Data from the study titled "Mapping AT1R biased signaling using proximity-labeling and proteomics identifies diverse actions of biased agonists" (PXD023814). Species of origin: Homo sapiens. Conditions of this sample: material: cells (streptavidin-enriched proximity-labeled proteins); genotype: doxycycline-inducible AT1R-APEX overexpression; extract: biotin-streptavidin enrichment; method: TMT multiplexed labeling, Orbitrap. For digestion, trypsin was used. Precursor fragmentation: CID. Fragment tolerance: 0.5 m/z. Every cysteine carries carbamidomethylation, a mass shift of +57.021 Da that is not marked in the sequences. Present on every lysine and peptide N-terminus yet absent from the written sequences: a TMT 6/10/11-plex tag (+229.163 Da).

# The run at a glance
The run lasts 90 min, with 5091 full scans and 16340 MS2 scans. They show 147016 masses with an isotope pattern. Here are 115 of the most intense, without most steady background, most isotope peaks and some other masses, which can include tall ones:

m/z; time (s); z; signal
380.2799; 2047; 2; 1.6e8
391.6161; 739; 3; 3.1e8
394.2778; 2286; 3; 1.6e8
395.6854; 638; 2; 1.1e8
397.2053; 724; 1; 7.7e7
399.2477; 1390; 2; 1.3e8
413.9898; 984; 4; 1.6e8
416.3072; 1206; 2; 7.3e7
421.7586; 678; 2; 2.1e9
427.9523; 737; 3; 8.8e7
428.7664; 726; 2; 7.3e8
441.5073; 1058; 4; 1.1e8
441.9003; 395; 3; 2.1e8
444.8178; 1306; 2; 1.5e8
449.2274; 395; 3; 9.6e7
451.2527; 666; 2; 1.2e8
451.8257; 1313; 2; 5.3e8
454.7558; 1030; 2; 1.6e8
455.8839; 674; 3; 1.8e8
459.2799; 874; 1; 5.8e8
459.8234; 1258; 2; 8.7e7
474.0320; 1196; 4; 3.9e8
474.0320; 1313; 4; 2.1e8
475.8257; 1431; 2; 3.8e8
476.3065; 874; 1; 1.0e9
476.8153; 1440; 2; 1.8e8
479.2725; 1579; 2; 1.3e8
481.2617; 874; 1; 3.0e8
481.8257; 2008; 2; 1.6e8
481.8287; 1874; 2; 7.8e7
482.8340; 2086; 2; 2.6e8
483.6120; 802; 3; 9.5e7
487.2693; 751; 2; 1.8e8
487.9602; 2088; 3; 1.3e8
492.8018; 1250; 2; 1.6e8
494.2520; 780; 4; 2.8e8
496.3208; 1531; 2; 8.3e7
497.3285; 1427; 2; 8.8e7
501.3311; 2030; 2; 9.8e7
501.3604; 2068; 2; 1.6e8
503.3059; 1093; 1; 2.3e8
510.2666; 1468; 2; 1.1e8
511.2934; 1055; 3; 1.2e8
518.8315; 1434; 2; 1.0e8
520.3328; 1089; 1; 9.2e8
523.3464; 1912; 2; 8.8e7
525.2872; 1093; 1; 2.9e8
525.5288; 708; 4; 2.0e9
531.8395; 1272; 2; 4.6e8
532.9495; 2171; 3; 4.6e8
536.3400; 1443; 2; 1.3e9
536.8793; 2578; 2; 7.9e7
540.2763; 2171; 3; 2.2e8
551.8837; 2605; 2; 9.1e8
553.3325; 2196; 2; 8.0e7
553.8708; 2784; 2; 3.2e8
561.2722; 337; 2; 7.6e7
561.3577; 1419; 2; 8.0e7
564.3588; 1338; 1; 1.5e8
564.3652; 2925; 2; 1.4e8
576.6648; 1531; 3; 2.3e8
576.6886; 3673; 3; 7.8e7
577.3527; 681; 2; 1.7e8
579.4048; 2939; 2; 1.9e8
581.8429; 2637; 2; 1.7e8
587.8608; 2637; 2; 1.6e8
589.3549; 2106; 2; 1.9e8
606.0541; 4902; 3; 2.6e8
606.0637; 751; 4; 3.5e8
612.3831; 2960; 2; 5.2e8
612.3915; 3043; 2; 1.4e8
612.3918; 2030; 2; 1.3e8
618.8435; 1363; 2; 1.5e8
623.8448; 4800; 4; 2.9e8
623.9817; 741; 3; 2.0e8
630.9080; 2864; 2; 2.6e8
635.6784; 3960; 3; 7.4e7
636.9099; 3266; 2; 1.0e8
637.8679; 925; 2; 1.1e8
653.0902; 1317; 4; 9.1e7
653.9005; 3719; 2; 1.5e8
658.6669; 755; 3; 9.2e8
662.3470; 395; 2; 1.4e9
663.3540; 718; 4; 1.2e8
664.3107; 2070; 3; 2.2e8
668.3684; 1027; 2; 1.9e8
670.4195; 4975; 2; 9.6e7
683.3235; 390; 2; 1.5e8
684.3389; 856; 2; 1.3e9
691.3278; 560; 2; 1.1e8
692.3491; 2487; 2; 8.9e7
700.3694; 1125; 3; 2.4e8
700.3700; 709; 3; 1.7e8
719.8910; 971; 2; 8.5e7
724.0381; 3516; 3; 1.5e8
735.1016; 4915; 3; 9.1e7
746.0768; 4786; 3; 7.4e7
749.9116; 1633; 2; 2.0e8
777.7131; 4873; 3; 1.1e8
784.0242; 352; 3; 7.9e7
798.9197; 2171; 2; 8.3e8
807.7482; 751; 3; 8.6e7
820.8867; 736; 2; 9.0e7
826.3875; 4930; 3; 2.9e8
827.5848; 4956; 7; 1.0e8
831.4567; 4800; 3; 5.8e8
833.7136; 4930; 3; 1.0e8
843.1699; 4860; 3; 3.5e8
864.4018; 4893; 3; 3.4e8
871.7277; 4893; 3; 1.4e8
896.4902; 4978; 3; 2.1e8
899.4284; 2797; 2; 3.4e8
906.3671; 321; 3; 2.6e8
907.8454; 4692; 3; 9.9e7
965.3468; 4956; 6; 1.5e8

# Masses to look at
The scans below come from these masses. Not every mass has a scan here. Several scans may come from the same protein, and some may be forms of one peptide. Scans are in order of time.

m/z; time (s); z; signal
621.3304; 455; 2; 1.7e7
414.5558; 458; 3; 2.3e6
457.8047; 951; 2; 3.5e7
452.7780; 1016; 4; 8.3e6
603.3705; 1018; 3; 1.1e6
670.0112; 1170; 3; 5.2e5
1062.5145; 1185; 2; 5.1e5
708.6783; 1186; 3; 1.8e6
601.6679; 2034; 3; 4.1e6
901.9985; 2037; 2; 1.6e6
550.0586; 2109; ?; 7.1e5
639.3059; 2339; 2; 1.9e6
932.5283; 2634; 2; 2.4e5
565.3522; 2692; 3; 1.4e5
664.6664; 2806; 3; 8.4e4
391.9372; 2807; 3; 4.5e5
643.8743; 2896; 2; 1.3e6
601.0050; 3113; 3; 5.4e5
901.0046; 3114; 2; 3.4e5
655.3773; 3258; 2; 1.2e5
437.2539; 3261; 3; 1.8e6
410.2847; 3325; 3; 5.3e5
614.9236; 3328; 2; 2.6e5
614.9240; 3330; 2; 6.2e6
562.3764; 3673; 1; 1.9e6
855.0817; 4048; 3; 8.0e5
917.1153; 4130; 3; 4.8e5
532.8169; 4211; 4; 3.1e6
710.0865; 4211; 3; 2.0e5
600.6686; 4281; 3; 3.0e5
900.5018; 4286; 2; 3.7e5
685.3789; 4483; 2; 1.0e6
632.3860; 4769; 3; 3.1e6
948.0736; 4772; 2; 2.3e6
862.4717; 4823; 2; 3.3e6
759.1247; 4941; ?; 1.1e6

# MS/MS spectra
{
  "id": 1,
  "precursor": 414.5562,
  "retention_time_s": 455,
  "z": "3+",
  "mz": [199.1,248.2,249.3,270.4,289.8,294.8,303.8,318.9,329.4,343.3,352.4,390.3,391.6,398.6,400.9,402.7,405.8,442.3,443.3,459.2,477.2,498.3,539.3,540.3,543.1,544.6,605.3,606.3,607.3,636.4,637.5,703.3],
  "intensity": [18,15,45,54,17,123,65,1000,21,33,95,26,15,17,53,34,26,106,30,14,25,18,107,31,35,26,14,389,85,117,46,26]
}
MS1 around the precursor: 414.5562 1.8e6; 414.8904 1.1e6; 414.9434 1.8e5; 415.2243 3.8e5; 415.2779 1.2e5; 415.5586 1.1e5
Fragment ions: 442.3: y4, 539.3: y5, 270.4: y5^2, 636.4: y6, 318.9: y6^2, 390.3: b1, 477.2: b2, 606.3: b3, 703.3: b4, 352.4: b4^2, 400.9: b5^2, 343.3: b4-H2O^2, 443.3: y4 iso1, 540.3: y5 iso1, 607.3: b3 iso1, 637.5: y6 iso1
Potential peptides:
  CSEPPPVAR (99%)
Source protein: Insulin receptor substrate 4 (IRS4, O14654)

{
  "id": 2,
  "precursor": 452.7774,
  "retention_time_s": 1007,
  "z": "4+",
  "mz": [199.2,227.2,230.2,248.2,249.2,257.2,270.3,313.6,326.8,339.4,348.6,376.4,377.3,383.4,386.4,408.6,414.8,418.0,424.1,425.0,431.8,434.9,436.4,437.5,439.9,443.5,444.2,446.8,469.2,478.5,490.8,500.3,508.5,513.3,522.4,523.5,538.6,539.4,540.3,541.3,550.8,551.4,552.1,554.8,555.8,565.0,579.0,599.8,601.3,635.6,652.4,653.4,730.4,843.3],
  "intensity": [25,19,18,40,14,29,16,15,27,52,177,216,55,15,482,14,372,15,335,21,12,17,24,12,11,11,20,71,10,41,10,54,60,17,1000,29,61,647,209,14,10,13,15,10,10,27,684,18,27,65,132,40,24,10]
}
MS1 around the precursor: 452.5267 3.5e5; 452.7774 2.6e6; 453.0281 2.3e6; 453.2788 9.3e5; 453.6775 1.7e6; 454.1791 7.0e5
Fragment ions: 376.4: y1, 539.4: y2, 652.4: y3, 326.8: y3^2, 522.4: b7^2, 579.0: b8^2, 377.3: y1 iso1, 540.3: y2 iso1
Potential peptides:
  ICLDLQALLYK (90%)
Source protein: Platelet factor 4 variant (PF4V1, P10720)

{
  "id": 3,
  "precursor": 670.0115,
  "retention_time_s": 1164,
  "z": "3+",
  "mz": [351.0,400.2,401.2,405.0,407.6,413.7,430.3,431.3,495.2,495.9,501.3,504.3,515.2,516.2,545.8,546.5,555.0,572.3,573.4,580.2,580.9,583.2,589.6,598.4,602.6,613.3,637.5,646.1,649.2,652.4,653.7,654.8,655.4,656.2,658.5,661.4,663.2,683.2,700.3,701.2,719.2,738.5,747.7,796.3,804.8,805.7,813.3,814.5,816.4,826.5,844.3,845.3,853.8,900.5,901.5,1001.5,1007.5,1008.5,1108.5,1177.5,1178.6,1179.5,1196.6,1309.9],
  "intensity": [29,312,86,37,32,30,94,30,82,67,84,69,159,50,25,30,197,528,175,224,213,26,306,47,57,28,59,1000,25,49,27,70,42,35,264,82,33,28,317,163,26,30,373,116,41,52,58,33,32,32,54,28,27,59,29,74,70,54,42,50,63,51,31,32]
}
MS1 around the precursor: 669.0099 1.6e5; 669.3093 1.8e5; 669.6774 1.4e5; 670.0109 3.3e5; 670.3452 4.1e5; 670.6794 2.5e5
Fragment ions: 400.2: y3, 515.2: y4, 572.3: y5, 700.3: y6, 900.5: y8, 1001.5: y9, 501.3: y9^2, 430.3: b2, 1007.5: b7, 1108.5: b8, 555.0: b8^2, 598.4: b9^2, 654.8: b10^2, 747.7: b12^2, 826.5: b6-H2O, 589.6: b9-H2O^2, 646.1: b10-H2O^2, 401.2: y3 iso1, 431.3: b2 iso1, 516.2: y4 iso1, 573.4: y5 iso1, 701.2: y6 iso1, 901.5: y8 iso1, 1008.5: b7 iso1
Potential peptides:
  TVPESTYTSIQGDPQR (99%)
Source protein: Phosphoprotein associated with glycosphingolipid-enriched microdomains 1 (PAG1, Q9NWQ8)

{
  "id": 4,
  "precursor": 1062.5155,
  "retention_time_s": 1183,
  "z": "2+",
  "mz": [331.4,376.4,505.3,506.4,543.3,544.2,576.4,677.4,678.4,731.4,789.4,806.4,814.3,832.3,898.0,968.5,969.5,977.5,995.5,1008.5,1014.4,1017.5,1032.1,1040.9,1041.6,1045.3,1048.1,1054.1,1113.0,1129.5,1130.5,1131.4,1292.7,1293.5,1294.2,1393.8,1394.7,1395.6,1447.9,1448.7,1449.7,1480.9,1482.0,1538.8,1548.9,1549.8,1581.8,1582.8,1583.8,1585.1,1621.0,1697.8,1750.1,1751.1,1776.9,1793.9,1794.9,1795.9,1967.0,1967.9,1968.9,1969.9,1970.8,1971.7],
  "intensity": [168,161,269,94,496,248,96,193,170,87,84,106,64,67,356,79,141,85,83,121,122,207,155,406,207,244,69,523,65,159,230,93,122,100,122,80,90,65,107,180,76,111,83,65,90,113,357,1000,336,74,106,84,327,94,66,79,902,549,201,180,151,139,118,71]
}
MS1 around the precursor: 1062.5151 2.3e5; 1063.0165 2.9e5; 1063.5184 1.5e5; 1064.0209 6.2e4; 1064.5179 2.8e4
Fragment ions: 376.4: y1, 505.3: y2, 576.4: y3, 677.4: y4, 806.4: y5, 969.5: y6, 1129.5: y7, 1292.7: y8, 1393.8: y9, 1480.9: y10, 1581.8: y11, 1793.9: y13, 331.4: b1, 543.3: b3, 731.4: b5, 832.3: b6, 995.5: b7, 1447.9: b10, 1548.9: b11, 789.4: y5-NH3, 1776.9: y13-NH3, 814.3: b6-H2O, 977.5: b7-H2O, 506.4: y2 iso1, 1293.5: y8 iso1, 1482.0: y10 iso1
Potential peptides:
  TPDTSTYCYETAEK (99%)
Source protein: Microtubule-associated protein 1B (MAP1B, P46821)

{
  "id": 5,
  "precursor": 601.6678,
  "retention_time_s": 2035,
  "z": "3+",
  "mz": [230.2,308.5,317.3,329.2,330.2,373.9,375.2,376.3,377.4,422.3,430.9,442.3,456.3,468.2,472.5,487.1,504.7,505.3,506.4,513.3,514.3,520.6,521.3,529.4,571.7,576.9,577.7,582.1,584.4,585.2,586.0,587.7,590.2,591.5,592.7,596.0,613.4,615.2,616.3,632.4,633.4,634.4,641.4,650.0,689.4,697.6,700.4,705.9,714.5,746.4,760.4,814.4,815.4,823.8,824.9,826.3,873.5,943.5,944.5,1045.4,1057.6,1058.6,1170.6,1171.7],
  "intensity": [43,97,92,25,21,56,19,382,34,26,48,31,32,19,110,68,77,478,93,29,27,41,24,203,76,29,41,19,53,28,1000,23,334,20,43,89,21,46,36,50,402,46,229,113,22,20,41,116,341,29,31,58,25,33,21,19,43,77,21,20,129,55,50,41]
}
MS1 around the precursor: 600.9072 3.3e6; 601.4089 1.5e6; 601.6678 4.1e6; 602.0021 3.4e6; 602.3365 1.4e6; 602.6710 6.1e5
Fragment ions: 376.3: y1, 505.3: y2, 633.4: y3, 317.3: y3^2, 746.4: y4, 373.9: y4^2, 430.9: y5^2, 456.3: b2, 700.4: b4, 814.4: b5, 943.5: b6, 472.5: b6^2, 1057.6: b7, 529.4: b7^2, 1170.6: b8, 586.0: b8^2, 650.0: b9^2, 714.5: b10^2, 705.9: b10-H2O^2 or b10-NH3^2, 596.0: precursor-H2O^3, 377.4: y1 iso1, 506.4: y2 iso1, 634.4: y3 iso1, 815.4: b5 iso1, 944.5: b6 iso1, 1058.6: b7 iso1, 1171.7: b8 iso1
Potential peptides:
  LLDENENLQEK (99%)
Source protein: Phosphoprotein associated with glycosphingolipid-enriched microdomains 1 (PAG1, Q9NWQ8)

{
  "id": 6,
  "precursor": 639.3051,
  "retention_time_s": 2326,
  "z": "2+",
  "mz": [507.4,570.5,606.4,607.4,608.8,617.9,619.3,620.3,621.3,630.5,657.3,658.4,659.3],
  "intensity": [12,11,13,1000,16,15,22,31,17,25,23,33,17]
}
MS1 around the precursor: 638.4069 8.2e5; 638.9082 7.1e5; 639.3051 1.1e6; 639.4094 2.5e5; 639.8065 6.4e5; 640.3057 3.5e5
Fragment ions: 630.5: precursor-H2O^2
Potential peptides:
  GYMMM(+15.99)FPR (25%)
  GYMM(+15.99)MFPR (20%)
  GYM(+15.99)MMFPR (15%)
The peaks do not settle the modification site.
Source protein: Insulin receptor substrate 4 (IRS4, O14654), if the peptide is right

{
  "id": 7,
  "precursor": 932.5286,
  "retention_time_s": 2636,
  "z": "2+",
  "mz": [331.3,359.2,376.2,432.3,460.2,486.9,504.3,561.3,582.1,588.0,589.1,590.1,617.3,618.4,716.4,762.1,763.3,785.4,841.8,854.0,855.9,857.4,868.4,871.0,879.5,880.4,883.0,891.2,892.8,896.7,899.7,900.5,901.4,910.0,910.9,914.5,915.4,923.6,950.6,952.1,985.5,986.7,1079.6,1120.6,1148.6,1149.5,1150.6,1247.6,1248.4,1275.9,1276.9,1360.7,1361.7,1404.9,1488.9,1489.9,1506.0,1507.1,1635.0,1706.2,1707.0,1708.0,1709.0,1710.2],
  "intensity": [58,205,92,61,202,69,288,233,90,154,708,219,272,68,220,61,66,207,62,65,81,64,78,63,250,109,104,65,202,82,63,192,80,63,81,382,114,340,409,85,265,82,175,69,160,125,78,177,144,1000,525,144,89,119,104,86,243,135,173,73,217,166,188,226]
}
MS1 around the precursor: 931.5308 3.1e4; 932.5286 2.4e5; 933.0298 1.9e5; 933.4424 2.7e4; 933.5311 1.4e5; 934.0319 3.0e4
Fragment ions: 376.2: y1, 504.3: y2, 617.3: y3, 716.4: y4, 879.5: y5, 950.6: y6, 1079.6: y7, 1275.9: y9, 1404.9: y10, 359.2: b1, 460.2: b2, 589.1: b3, 785.4: b5, 914.5: b6, 985.5: b7, 1148.6: b8, 1247.6: b9, 1360.7: b10, 1488.9: b11, 331.3: a1, 432.3: a2, 561.3: a3, 1120.6: a8, 923.6: precursor-H2O^2, 590.1: b3 iso1, 618.4: y3 iso1, 880.4: y5 iso1, 915.4: b6 iso1, 1149.5: b8 iso1, 1276.9: y9 iso1, 1361.7: b10 iso1, 1489.9: b11 iso1
Potential peptides:
  ETEPVEAYVIQK (99%)
Source protein: Microtubule-associated protein 1B (MAP1B, P46821)

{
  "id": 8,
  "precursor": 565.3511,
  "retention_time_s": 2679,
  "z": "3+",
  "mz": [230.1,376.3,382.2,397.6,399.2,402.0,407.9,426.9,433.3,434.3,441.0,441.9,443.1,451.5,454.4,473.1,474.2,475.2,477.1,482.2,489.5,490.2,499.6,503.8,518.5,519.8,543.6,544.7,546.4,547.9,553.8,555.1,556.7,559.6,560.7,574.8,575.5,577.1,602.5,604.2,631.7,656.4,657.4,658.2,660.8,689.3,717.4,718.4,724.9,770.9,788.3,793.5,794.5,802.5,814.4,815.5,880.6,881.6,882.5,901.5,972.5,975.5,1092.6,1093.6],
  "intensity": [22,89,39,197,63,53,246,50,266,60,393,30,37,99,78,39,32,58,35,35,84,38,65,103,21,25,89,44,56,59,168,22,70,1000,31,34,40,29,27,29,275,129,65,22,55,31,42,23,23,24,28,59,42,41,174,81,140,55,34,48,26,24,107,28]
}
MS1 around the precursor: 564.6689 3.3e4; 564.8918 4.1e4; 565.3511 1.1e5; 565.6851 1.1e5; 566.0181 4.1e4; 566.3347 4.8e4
Fragment ions: 376.3: y1, 433.3: y2, 546.4: y3, 717.4: y5, 814.4: y6, 407.9: y6^2, 901.5: y7, 519.8: y8^2, 543.6: b3, 656.4: b4, 793.5: b5, 397.6: b5^2, 880.6: b6, 441.0: b6^2, 489.5: b7^2, 631.7: b10^2, 451.5: y7^2 or y11^3, 559.6: precursor-H2O^3, 434.3: y2 iso1, 657.4: b4 iso1, 718.4: y5 iso1, 815.5: y6 iso1, 881.6: b6 iso1
Potential peptides:
  ISLLHSPGNIGK (99%)
Source protein: Nuclear pore complex protein Nup88 (NUP88, Q99567)

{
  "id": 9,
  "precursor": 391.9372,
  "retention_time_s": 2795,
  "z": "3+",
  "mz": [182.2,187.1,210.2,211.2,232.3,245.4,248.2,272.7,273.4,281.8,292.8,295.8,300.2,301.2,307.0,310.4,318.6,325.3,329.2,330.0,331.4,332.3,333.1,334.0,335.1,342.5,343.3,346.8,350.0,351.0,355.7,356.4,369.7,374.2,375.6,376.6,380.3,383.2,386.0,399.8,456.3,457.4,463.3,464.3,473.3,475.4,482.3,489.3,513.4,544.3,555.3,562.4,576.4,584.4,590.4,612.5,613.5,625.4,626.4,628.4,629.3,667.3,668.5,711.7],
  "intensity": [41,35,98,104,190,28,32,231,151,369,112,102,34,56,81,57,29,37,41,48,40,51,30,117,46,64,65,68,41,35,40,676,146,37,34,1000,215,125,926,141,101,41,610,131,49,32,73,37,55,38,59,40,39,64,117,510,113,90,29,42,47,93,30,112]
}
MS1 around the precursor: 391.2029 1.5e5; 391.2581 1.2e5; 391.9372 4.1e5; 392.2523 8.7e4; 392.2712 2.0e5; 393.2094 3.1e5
Fragment ions: 376.6: y1, 463.3: y2, 232.3: y2^2, 562.4: y3, 281.8: y3^2, 331.4: y4^2, 343.3: b1, 456.3: b2, 513.4: b3, 612.5: b4, 307.0: b4^2, 711.7: b5, 356.4: b5^2, 399.8: b6^2, 386.0: precursor-H2O^3, 457.4: b2 iso1, 464.3: y2 iso1, 613.5: b4 iso1
Potential peptides:
  LLGVVSK (95%)
Source protein: Insulin receptor (INSR, P06213)

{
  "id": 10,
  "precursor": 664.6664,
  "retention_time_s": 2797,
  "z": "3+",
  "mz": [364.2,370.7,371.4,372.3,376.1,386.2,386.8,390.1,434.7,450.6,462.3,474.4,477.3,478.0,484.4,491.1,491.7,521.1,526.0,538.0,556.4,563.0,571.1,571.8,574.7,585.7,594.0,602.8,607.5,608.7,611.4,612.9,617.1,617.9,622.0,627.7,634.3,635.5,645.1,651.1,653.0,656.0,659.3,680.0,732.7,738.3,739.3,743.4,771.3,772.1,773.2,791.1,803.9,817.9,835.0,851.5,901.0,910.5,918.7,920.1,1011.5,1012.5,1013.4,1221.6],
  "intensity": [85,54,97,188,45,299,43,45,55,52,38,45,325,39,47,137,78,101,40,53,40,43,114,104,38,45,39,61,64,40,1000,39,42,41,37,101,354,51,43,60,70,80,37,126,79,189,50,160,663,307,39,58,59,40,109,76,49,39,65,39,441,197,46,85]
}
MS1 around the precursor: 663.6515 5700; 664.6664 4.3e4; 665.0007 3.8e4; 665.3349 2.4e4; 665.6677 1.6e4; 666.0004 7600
Fragment ions: 738.3: y6, 851.5: y7, 1011.5: y8, 1221.6: y10, 611.4: y10^2, 680.0: y11^2, 390.1: b1, 521.1: b2, 634.3: b3, 771.3: b4, 386.2: b4^2, 571.1: b7^2, 627.7: b8^2, 743.4: a4, 739.3: y6 iso1, 1012.5: y8 iso1
Potential peptides:
  CMLHPICLSNSFQR (99%)
Source protein: PH domain leucine-rich repeat-containing protein phosphatase 1 (PHLPP1, O60346)

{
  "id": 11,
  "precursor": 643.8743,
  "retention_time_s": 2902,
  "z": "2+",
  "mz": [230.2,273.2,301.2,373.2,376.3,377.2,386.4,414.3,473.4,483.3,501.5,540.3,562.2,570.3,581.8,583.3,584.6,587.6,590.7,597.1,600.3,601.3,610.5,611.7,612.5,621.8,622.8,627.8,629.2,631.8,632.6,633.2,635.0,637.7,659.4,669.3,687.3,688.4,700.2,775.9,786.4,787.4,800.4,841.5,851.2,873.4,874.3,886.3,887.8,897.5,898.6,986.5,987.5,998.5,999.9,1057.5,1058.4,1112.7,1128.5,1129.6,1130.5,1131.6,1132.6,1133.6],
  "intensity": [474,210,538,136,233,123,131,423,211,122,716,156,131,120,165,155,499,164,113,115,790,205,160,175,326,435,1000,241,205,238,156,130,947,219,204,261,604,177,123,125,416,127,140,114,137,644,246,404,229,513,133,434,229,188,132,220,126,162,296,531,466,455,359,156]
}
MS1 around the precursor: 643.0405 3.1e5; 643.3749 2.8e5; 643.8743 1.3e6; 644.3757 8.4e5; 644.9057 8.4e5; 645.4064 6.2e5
Fragment ions: 600.3: y6, 786.4: y7, 873.4: y8, 986.5: y9, 301.2: b1, 414.3: b2, 687.3: b4, 897.5: b6, 998.5: b7, 1112.7: b9, 373.2: y4-NH3, 583.3: y6-NH3, 483.3: b3-H2O, 669.3: b4-H2O, 273.2: a1, 386.4: a2, 659.4: a4, 635.0: precursor-H2O^2, 601.3: y6 iso1, 688.4: b4 iso1, 787.4: y7 iso1, 874.3: y8 iso1, 898.6: b6 iso1, 987.5: y9 iso1
Potential peptides:
  ALSWPITGGR (99%)
Source protein: Lethal(2) giant larvae protein homolog 1 (LLGL1, Q15334)

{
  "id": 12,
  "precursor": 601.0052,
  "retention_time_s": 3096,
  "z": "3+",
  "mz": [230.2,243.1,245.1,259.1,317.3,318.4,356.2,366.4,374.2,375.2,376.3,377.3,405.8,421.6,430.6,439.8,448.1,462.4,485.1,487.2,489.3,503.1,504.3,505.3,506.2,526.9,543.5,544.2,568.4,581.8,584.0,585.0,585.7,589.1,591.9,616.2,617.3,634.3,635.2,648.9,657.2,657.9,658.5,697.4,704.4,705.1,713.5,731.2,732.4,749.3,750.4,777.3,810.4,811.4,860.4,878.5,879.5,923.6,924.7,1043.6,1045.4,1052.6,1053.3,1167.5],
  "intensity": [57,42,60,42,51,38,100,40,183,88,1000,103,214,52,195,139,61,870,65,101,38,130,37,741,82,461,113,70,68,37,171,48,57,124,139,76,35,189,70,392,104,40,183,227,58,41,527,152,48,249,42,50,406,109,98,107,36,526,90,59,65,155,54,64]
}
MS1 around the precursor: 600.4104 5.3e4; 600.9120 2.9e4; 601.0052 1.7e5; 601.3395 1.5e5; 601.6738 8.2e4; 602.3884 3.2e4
Fragment ions: 376.3: y1, 505.3: y2, 634.3: y3, 749.3: y4, 878.5: y5, 439.8: y5^2, 568.4: b3, 697.4: b4, 810.4: b5, 405.8: b5^2, 923.6: b6, 462.4: b6^2, 1052.6: b7, 526.9: b7^2, 1167.5: b8, 648.9: b9^2, 713.5: b10^2, 860.4: y5-H2O, 704.4: b10-H2O^2, 487.2: y2-H2O or y6-H2O^2, 377.3: y1 iso1, 506.2: y2 iso1, 635.2: y3 iso1, 750.4: y4 iso1, 811.4: b5 iso1, 879.5: y5 iso1, 924.7: b6 iso1
Potential peptides:
  PQLELIEDEEK (99%)
Source protein: Microtubule-associated protein 1B (MAP1B, P46821)

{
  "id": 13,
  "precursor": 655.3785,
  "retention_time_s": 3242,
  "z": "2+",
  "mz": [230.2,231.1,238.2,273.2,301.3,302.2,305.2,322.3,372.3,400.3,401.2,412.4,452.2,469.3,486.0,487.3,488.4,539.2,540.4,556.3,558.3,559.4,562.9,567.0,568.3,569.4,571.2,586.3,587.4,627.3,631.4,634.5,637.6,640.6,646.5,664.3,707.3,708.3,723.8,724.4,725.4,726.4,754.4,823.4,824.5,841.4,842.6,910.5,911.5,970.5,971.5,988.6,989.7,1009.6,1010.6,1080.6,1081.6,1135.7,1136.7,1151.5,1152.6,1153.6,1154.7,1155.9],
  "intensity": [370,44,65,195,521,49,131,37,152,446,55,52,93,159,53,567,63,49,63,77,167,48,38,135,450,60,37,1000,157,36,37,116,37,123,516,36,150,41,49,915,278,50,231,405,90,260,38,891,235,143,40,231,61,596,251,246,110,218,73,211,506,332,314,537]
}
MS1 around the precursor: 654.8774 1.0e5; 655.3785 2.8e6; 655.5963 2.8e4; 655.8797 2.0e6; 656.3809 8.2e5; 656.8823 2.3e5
Fragment ions: 322.3: y2, 469.3: y3, 556.3: y4, 627.3: y5, 724.4: y6, 823.4: y7, 412.4: y7^2, 910.5: y8, 1009.6: y9, 301.3: b1, 400.3: b2, 487.3: b3, 586.3: b4, 754.4: b6, 841.4: b7, 988.6: b8, 1135.7: b9, 452.2: y3-NH3, 539.2: y4-NH3, 568.3: b4-H2O, 970.5: b8-H2O, 273.2: a1, 372.3: a2, 558.3: a4, 305.2: y2-NH3 or y5-H2O^2, 646.5: precursor-H2O^2, 401.2: b2 iso1, 488.4: b3 iso1, 587.4: b4 iso1, 725.4: y6 iso1, 824.5: y7 iso1, 842.6: b7 iso1, 911.5: y8 iso1, 971.5: b8-H2O iso1, 989.7: b8 iso1, 1010.6: y9 iso1, 1136.7: b9 iso1
Potential peptides:
  AVSVPASFFR (99%)
Source protein: Insulin receptor substrate 4 (IRS4, O14654)

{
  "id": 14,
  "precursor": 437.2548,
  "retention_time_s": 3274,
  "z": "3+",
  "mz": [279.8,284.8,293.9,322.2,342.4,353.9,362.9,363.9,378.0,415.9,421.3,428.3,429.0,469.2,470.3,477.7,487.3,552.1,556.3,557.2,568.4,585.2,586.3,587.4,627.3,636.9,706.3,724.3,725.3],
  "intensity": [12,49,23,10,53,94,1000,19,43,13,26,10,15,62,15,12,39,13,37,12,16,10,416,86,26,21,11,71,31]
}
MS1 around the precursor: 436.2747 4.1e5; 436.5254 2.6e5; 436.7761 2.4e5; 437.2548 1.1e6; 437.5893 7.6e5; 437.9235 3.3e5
Same neutral mass as scan 13, in a different charge state. Recurring here: scan 13's b3, b4, y4, y5 and y6.
Fragment ions: 556.3: y4, 627.3: y5, 724.3: y6, 362.9: y6^2, 487.3: b3, 586.3: b4, 342.4: b5^2, 421.3: b7^2, 353.9: y6-H2O^2, 557.2: y4 iso1, 587.4: b4 iso1, 725.3: y6 iso1
Potential peptides:
  AVSVPASFFR (99%)
Source protein: Insulin receptor substrate 4 (IRS4, O14654)

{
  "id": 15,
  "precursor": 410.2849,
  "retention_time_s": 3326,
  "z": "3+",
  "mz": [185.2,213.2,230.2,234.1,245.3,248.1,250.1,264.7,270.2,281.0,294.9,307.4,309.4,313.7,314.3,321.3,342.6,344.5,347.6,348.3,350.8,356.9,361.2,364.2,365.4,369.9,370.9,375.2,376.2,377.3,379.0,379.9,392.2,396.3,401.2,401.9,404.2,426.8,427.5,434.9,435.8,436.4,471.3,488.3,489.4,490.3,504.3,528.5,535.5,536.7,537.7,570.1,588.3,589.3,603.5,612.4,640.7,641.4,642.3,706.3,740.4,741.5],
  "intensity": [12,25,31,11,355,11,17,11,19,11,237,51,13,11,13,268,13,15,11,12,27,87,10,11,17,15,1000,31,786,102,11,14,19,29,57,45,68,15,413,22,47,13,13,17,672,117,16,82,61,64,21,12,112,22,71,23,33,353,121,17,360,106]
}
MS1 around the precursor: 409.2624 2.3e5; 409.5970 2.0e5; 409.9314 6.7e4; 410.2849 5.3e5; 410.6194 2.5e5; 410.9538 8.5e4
Fragment ions: 376.2: y1, 489.4: y2, 245.3: y2^2, 588.3: y3, 294.9: y3^2, 528.5: b3, 641.4: b4, 321.3: b4^2, 740.4: b5, 370.9: b5^2, 427.5: b6^2, 377.3: y1 iso1, 490.3: y2 iso1, 589.3: y3 iso1, 642.3: b4 iso1, 741.5: b5 iso1
Potential peptides:
  LQGLVLK (98%)
Source protein: Serine/threonine-protein kinase Nek9 (NEK9, Q8TD19)

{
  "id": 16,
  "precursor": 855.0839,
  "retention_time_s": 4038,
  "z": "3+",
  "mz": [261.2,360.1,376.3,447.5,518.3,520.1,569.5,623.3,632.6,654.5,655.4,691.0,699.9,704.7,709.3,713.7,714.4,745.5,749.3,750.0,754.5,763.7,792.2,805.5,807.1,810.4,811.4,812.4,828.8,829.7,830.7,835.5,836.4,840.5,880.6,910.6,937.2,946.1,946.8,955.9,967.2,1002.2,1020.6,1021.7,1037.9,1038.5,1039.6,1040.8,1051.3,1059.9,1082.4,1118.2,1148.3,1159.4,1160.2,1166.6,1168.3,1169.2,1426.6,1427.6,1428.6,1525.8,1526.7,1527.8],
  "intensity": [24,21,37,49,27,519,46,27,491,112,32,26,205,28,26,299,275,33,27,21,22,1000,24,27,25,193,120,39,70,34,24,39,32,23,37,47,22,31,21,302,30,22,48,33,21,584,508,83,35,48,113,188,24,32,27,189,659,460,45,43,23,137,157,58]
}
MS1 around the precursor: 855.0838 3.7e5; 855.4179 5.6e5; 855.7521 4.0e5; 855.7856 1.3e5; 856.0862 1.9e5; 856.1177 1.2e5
Fragment ions: 654.5: y7, 810.4: y8, 1038.5: y10, 520.1: y10^2, 569.5: y11^2, 1051.3: b7, 1166.6: b8, 632.6: b9^2, 1426.6: b10, 713.7: b10^2, 1525.8: b11, 763.7: b11^2, 955.9: b14^2, 1082.4: b17^2, 1168.3: b19^2, 1020.6: y10-H2O, 754.5: b11-H2O^2, 655.4: y7 iso1, 811.4: y8 iso1, 1427.6: b10 iso1, 1526.7: b11 iso1
Potential peptides:
  AFDEDEDDPYVPMRPGVATPL (90%)
Source protein: Insulin receptor substrate 4 (IRS4, O14654)

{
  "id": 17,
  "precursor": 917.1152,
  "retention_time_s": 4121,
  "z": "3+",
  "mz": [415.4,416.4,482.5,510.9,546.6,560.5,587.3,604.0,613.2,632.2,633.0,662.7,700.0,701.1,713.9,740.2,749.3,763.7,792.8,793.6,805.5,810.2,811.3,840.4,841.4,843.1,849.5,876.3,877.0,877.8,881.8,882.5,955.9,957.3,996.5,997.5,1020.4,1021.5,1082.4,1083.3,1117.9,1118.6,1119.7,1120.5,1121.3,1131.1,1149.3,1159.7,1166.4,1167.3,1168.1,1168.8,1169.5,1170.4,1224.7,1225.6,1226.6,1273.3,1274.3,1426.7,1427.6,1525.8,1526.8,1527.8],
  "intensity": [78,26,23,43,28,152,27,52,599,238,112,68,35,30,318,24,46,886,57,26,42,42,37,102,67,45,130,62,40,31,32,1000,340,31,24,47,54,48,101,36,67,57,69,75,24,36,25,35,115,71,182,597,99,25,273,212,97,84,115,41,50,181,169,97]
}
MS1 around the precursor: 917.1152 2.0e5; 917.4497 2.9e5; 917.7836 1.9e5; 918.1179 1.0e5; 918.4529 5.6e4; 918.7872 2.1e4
Relative to scan 16, the neutral mass is about 186.09 Da heavier. Recurring here: scan 16's b8, b10, b10^2, b11, b11^2, b14^2, b17^2 and b19^2. Shifted by that mass, divided by the ion's charge: scan 16's y7 to 840.4 (y9 here), y8 to 996.5 (y10 here), y10 to 1224.7 (y12 here), y10^2 to 613.2 (y12^2 here), y11^2 to 662.7 (y13^2 here).
Fragment ions: 415.4: y4, 587.3: y6, 840.4: y9, 996.5: y10, 1224.7: y12, 613.2: y12^2, 662.7: y13^2, 792.8: y15^2, 1166.4: b8, 1426.7: b10, 713.9: b10^2, 1525.8: b11, 763.7: b11^2, 955.9: b14^2, 1082.4: b17^2, 1168.1: b19^2, 1273.3: b21^2, 416.4: y4 iso1, 841.4: y9 iso1, 1167.3: b8 iso1, 1225.6: y12 iso1, 1526.8: b11 iso1
Potential peptides:
  AFDEDEDDPYVPMRPGVATPLVS (90%)
Source protein: Insulin receptor substrate 4 (IRS4, O14654)

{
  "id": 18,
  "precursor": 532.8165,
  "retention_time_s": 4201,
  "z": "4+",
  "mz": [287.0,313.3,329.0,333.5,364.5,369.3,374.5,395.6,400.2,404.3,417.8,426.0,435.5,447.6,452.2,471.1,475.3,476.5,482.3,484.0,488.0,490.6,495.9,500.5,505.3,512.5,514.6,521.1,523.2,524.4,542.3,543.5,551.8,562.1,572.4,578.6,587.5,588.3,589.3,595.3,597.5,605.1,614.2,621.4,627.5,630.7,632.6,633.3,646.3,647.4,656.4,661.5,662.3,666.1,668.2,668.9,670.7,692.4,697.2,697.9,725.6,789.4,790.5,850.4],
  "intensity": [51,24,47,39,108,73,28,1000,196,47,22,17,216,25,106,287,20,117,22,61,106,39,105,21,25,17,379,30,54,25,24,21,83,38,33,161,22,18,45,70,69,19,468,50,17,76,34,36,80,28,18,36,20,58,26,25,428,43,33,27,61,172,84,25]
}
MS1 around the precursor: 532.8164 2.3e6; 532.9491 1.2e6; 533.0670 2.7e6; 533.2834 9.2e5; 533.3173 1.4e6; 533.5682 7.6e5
Fragment ions: 369.3: y3, 482.3: y4, 789.4: y7, 395.6: y7^2, 551.8: y11^2, 435.5: b9^2, 514.6: b11^2, 578.6: b13^2, 614.2: b14^2, 670.7: b15^2, 790.5: y7 iso1
Potential peptides:
  AAAAAAAAAASGAAIPPLIPPR (99%)
Source protein: Insulin receptor substrate 4 (IRS4, O14654)

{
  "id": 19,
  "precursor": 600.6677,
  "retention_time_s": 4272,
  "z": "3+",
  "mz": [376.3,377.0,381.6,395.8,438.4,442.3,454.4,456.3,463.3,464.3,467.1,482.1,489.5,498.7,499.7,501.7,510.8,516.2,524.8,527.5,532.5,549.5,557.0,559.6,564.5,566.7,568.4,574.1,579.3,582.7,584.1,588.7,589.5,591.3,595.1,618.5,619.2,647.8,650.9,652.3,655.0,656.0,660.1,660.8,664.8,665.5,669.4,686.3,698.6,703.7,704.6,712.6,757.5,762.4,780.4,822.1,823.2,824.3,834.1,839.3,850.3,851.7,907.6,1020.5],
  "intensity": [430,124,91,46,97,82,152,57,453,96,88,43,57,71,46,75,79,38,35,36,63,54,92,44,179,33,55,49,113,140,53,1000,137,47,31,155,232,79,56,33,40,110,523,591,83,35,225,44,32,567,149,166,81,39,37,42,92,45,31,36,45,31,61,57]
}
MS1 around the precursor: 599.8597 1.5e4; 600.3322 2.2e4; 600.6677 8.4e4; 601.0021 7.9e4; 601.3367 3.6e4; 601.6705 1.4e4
Fragment ions: 376.3: y1, 463.3: y2, 564.5: y3, 665.5: y4, 780.4: y5, 712.6: y11^2, 907.6: b6, 454.4: b6^2, 1020.5: b7, 619.2: b9^2, 438.4: y6-H2O^2, 660.1: y10-H2O^2 or b10-H2O^2, 669.4: b10^2 or y10^2
Potential peptides:
  FSSLWGLDTTSK (99%)
Source protein: Rho guanine nucleotide exchange factor TIAM1 (TIAM1, Q13009)

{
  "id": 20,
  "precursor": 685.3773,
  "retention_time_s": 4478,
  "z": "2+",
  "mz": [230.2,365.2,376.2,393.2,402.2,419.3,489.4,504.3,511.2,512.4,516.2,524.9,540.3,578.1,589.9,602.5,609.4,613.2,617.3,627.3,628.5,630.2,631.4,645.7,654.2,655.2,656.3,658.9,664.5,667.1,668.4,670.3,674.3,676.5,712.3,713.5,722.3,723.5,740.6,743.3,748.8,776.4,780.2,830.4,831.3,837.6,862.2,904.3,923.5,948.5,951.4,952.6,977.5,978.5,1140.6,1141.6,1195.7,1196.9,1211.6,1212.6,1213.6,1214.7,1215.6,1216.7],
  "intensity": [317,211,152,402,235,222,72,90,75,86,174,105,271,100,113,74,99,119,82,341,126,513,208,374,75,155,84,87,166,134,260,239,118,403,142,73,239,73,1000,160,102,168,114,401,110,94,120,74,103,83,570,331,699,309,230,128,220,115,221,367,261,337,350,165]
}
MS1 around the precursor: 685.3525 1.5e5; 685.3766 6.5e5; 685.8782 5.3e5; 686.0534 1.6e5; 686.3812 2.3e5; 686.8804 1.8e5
Fragment ions: 419.3: y3, 630.2: y5, 743.3: y6, 830.4: y7, 977.5: y8, 489.4: y8^2, 393.2: b1, 540.3: b2, 627.3: b3, 837.6: b5, 951.4: b6, 1195.7: b8, 402.2: y3-NH3, 516.2: y4-NH3, 365.2: a1, 512.4: a2, 923.5: a6, 676.5: precursor-H2O^2, 628.5: b3 iso1, 831.3: y7 iso1, 952.6: b6 iso1, 978.5: y8 iso1
Potential peptides:
  YFSLPNPFR (99%)
Source protein: Insulin receptor substrate 4 (IRS4, O14654)

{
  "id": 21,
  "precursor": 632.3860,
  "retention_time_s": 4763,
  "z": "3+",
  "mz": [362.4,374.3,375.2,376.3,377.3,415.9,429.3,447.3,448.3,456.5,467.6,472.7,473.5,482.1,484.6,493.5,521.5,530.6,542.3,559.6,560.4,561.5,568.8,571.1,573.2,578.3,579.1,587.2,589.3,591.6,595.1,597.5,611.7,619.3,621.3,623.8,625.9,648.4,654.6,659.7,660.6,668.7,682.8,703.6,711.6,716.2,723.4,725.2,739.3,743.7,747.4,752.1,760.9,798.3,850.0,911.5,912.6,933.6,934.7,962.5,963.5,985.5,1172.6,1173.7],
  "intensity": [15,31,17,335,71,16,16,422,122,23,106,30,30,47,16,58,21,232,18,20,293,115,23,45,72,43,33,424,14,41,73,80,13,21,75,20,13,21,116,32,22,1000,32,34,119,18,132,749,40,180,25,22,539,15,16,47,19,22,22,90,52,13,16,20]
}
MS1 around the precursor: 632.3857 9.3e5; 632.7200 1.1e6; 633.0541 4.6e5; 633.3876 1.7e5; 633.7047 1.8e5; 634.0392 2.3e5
Fragment ions: 376.3: y1, 447.3: y2, 560.4: y3, 723.4: y4, 933.6: y6, 467.6: y6^2, 619.3: b3, 747.4: b4, 962.5: b6, 530.6: b7^2, 1172.6: b8, 587.2: b8^2, 668.7: b9^2, 725.2: b10^2, 760.9: b11^2, 377.3: y1 iso1, 448.3: y2 iso1, 561.5: y3 iso1, 963.5: b6 iso1
Potential peptides:
  YLLQTNPLYLAK (99%)
Source protein: Ras GTPase-activating-like protein IQGAP2 (IQGAP2, Q13576)

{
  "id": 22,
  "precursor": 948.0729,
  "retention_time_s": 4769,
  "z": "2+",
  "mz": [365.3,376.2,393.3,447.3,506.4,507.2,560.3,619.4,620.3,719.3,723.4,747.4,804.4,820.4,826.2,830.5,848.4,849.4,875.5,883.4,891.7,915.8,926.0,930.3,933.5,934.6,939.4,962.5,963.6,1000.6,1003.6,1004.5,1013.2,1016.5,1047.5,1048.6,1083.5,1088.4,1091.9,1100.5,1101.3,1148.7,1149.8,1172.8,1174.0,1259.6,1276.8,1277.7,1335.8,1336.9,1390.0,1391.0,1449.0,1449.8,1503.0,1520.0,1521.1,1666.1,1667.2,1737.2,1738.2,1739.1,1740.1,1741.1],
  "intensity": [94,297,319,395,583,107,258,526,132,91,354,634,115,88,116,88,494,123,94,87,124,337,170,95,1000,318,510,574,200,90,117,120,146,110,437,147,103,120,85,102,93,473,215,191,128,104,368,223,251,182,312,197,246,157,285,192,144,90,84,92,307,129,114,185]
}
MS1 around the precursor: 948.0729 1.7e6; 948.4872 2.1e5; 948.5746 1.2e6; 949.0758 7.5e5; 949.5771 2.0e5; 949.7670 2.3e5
Same neutral mass as scan 21, at another charge and at about the same time. Recurring here: that scan's b4, b6, b8, y1, y2, y3, y4 and y6.
Fragment ions: 376.2: y1, 447.3: y2, 560.3: y3, 723.4: y4, 933.5: y6, 1047.5: y7, 1148.7: y8, 1276.8: y9, 1390.0: y10, 1503.0: y11, 393.3: b1, 506.4: b2, 619.4: b3, 747.4: b4, 848.4: b5, 962.5: b6, 1172.8: b8, 1335.8: b9, 1449.0: b10, 1520.0: b11, 830.5: b5-H2O, 365.3: a1, 719.3: a4, 820.4: a5, 939.4: precursor-H2O^2, 507.2: b2 iso1, 620.3: b3 iso1, 849.4: b5 iso1, 934.6: y6 iso1, 963.6: b6 iso1, 1048.6: y7 iso1, 1149.8: y8 iso1, 1277.7: y9 iso1, 1336.9: b9 iso1, 1391.0: y10 iso1, 1449.8: b10 iso1, 1521.1: b11 iso1
Potential peptides:
  YLLQTNPLYLAK (99%)
Source protein: Ras GTPase-activating-like protein IQGAP2 (IQGAP2, Q13576)

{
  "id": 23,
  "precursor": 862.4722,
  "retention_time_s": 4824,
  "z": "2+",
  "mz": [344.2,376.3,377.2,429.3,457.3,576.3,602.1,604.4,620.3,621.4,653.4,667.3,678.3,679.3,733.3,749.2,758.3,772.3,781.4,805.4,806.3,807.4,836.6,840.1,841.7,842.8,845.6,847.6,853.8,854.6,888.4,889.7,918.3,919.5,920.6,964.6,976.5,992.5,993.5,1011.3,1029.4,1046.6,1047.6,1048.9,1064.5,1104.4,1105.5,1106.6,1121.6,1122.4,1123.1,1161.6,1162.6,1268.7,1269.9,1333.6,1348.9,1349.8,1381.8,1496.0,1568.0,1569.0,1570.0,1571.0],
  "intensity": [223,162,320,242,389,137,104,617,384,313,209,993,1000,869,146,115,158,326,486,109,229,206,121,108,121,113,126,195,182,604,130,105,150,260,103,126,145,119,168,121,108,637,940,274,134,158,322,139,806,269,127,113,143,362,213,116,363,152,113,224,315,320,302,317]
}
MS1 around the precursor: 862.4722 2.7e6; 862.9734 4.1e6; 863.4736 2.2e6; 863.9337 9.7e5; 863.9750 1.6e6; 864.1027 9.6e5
Fragment ions: 888.4: y8, 1046.6: y10, 1161.6: y11, 377.2: b1, 678.3: b3, 749.2: b4, 836.6: b5, 992.5: b7, 853.8: precursor-H2O^2
Potential peptides:
  FWDASGVALRPLY (98%)
Source protein: Lethal(2) giant larvae protein homolog 1 (LLGL1, Q15334)

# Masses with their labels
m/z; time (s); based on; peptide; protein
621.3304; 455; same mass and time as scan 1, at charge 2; CSEPPPVAR; IRS4
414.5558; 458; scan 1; CSEPPPVAR; IRS4
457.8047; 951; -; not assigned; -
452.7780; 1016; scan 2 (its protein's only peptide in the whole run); ICLDLQALLYK; PF4V1 (rests on one peptide)
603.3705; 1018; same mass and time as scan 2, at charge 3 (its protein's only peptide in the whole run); ICLDLQALLYK; PF4V1 (rests on one peptide)
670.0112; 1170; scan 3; TVPESTYTSIQGDPQR; PAG1
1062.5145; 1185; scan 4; TPDTSTYCYETAEK; MAP1B
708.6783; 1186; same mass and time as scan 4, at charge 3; TPDTSTYCYETAEK; MAP1B
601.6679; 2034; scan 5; LLDENENLQEK; PAG1
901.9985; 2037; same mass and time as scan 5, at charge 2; LLDENENLQEK; PAG1
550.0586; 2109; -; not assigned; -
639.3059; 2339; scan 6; GYMMM(+15.99)FPR (only a guess); IRS4, if the peptide is right
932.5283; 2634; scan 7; ETEPVEAYVIQK; MAP1B
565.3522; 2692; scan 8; ISLLHSPGNIGK; NUP88
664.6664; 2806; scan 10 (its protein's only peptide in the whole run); CMLHPICLSNSFQR; PHLPP1 (rests on one peptide)
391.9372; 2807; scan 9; LLGVVSK; INSR
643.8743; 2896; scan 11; ALSWPITGGR; LLGL1
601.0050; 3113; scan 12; PQLELIEDEEK; MAP1B
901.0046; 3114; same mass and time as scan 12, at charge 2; PQLELIEDEEK; MAP1B
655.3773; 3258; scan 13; AVSVPASFFR; IRS4
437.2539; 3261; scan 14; AVSVPASFFR; IRS4
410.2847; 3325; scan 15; LQGLVLK; NEK9
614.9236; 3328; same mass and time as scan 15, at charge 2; LQGLVLK; NEK9
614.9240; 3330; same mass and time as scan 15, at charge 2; LQGLVLK; NEK9
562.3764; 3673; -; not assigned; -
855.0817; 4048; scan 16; AFDEDEDDPYVPMRPGVATPL; IRS4
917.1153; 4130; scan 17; AFDEDEDDPYVPMRPGVATPLVS; IRS4
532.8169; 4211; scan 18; AAAAAAAAAASGAAIPPLIPPR; IRS4
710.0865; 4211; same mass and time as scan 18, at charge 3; AAAAAAAAAASGAAIPPLIPPR; IRS4
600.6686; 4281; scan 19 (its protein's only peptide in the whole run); FSSLWGLDTTSK; TIAM1 (rests on one peptide)
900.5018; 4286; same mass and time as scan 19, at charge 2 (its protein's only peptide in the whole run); FSSLWGLDTTSK; TIAM1 (rests on one peptide)
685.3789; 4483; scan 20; YFSLPNPFR; IRS4
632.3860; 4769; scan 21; YLLQTNPLYLAK; IQGAP2
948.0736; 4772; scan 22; YLLQTNPLYLAK; IQGAP2
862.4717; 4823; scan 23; FWDASGVALRPLY; LLGL1
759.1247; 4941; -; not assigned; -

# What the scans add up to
- Scans 1, 13, 14, 16, 17, 18 and 20: 6 peptides of Insulin receptor substrate 4 (IRS4, O14654). These scans cover residues 124-145, 425-434, 691-713, 808-816 and 1065-1073 of its 1257 residues. Scan 6 may belong here too.
- Scans 3 and 5: 2 peptides of Phosphoprotein associated with glycosphingolipid-enriched microdomains 1 (PAG1, Q9NWQ8). These scans cover residues 264-274 and 335-350 of its 432 residues.
- Scans 4, 7 and 12: 3 peptides of Microtubule-associated protein 1B (MAP1B, P46821). These scans cover residues 856-866, 869-880 and 2034-2047 of its 2468 residues.
- Scans 11 and 23: 2 peptides of Lethal(2) giant larvae protein homolog 1 (LLGL1, Q15334). These scans cover residues 427-436 and 459-471 of its 1064 residues.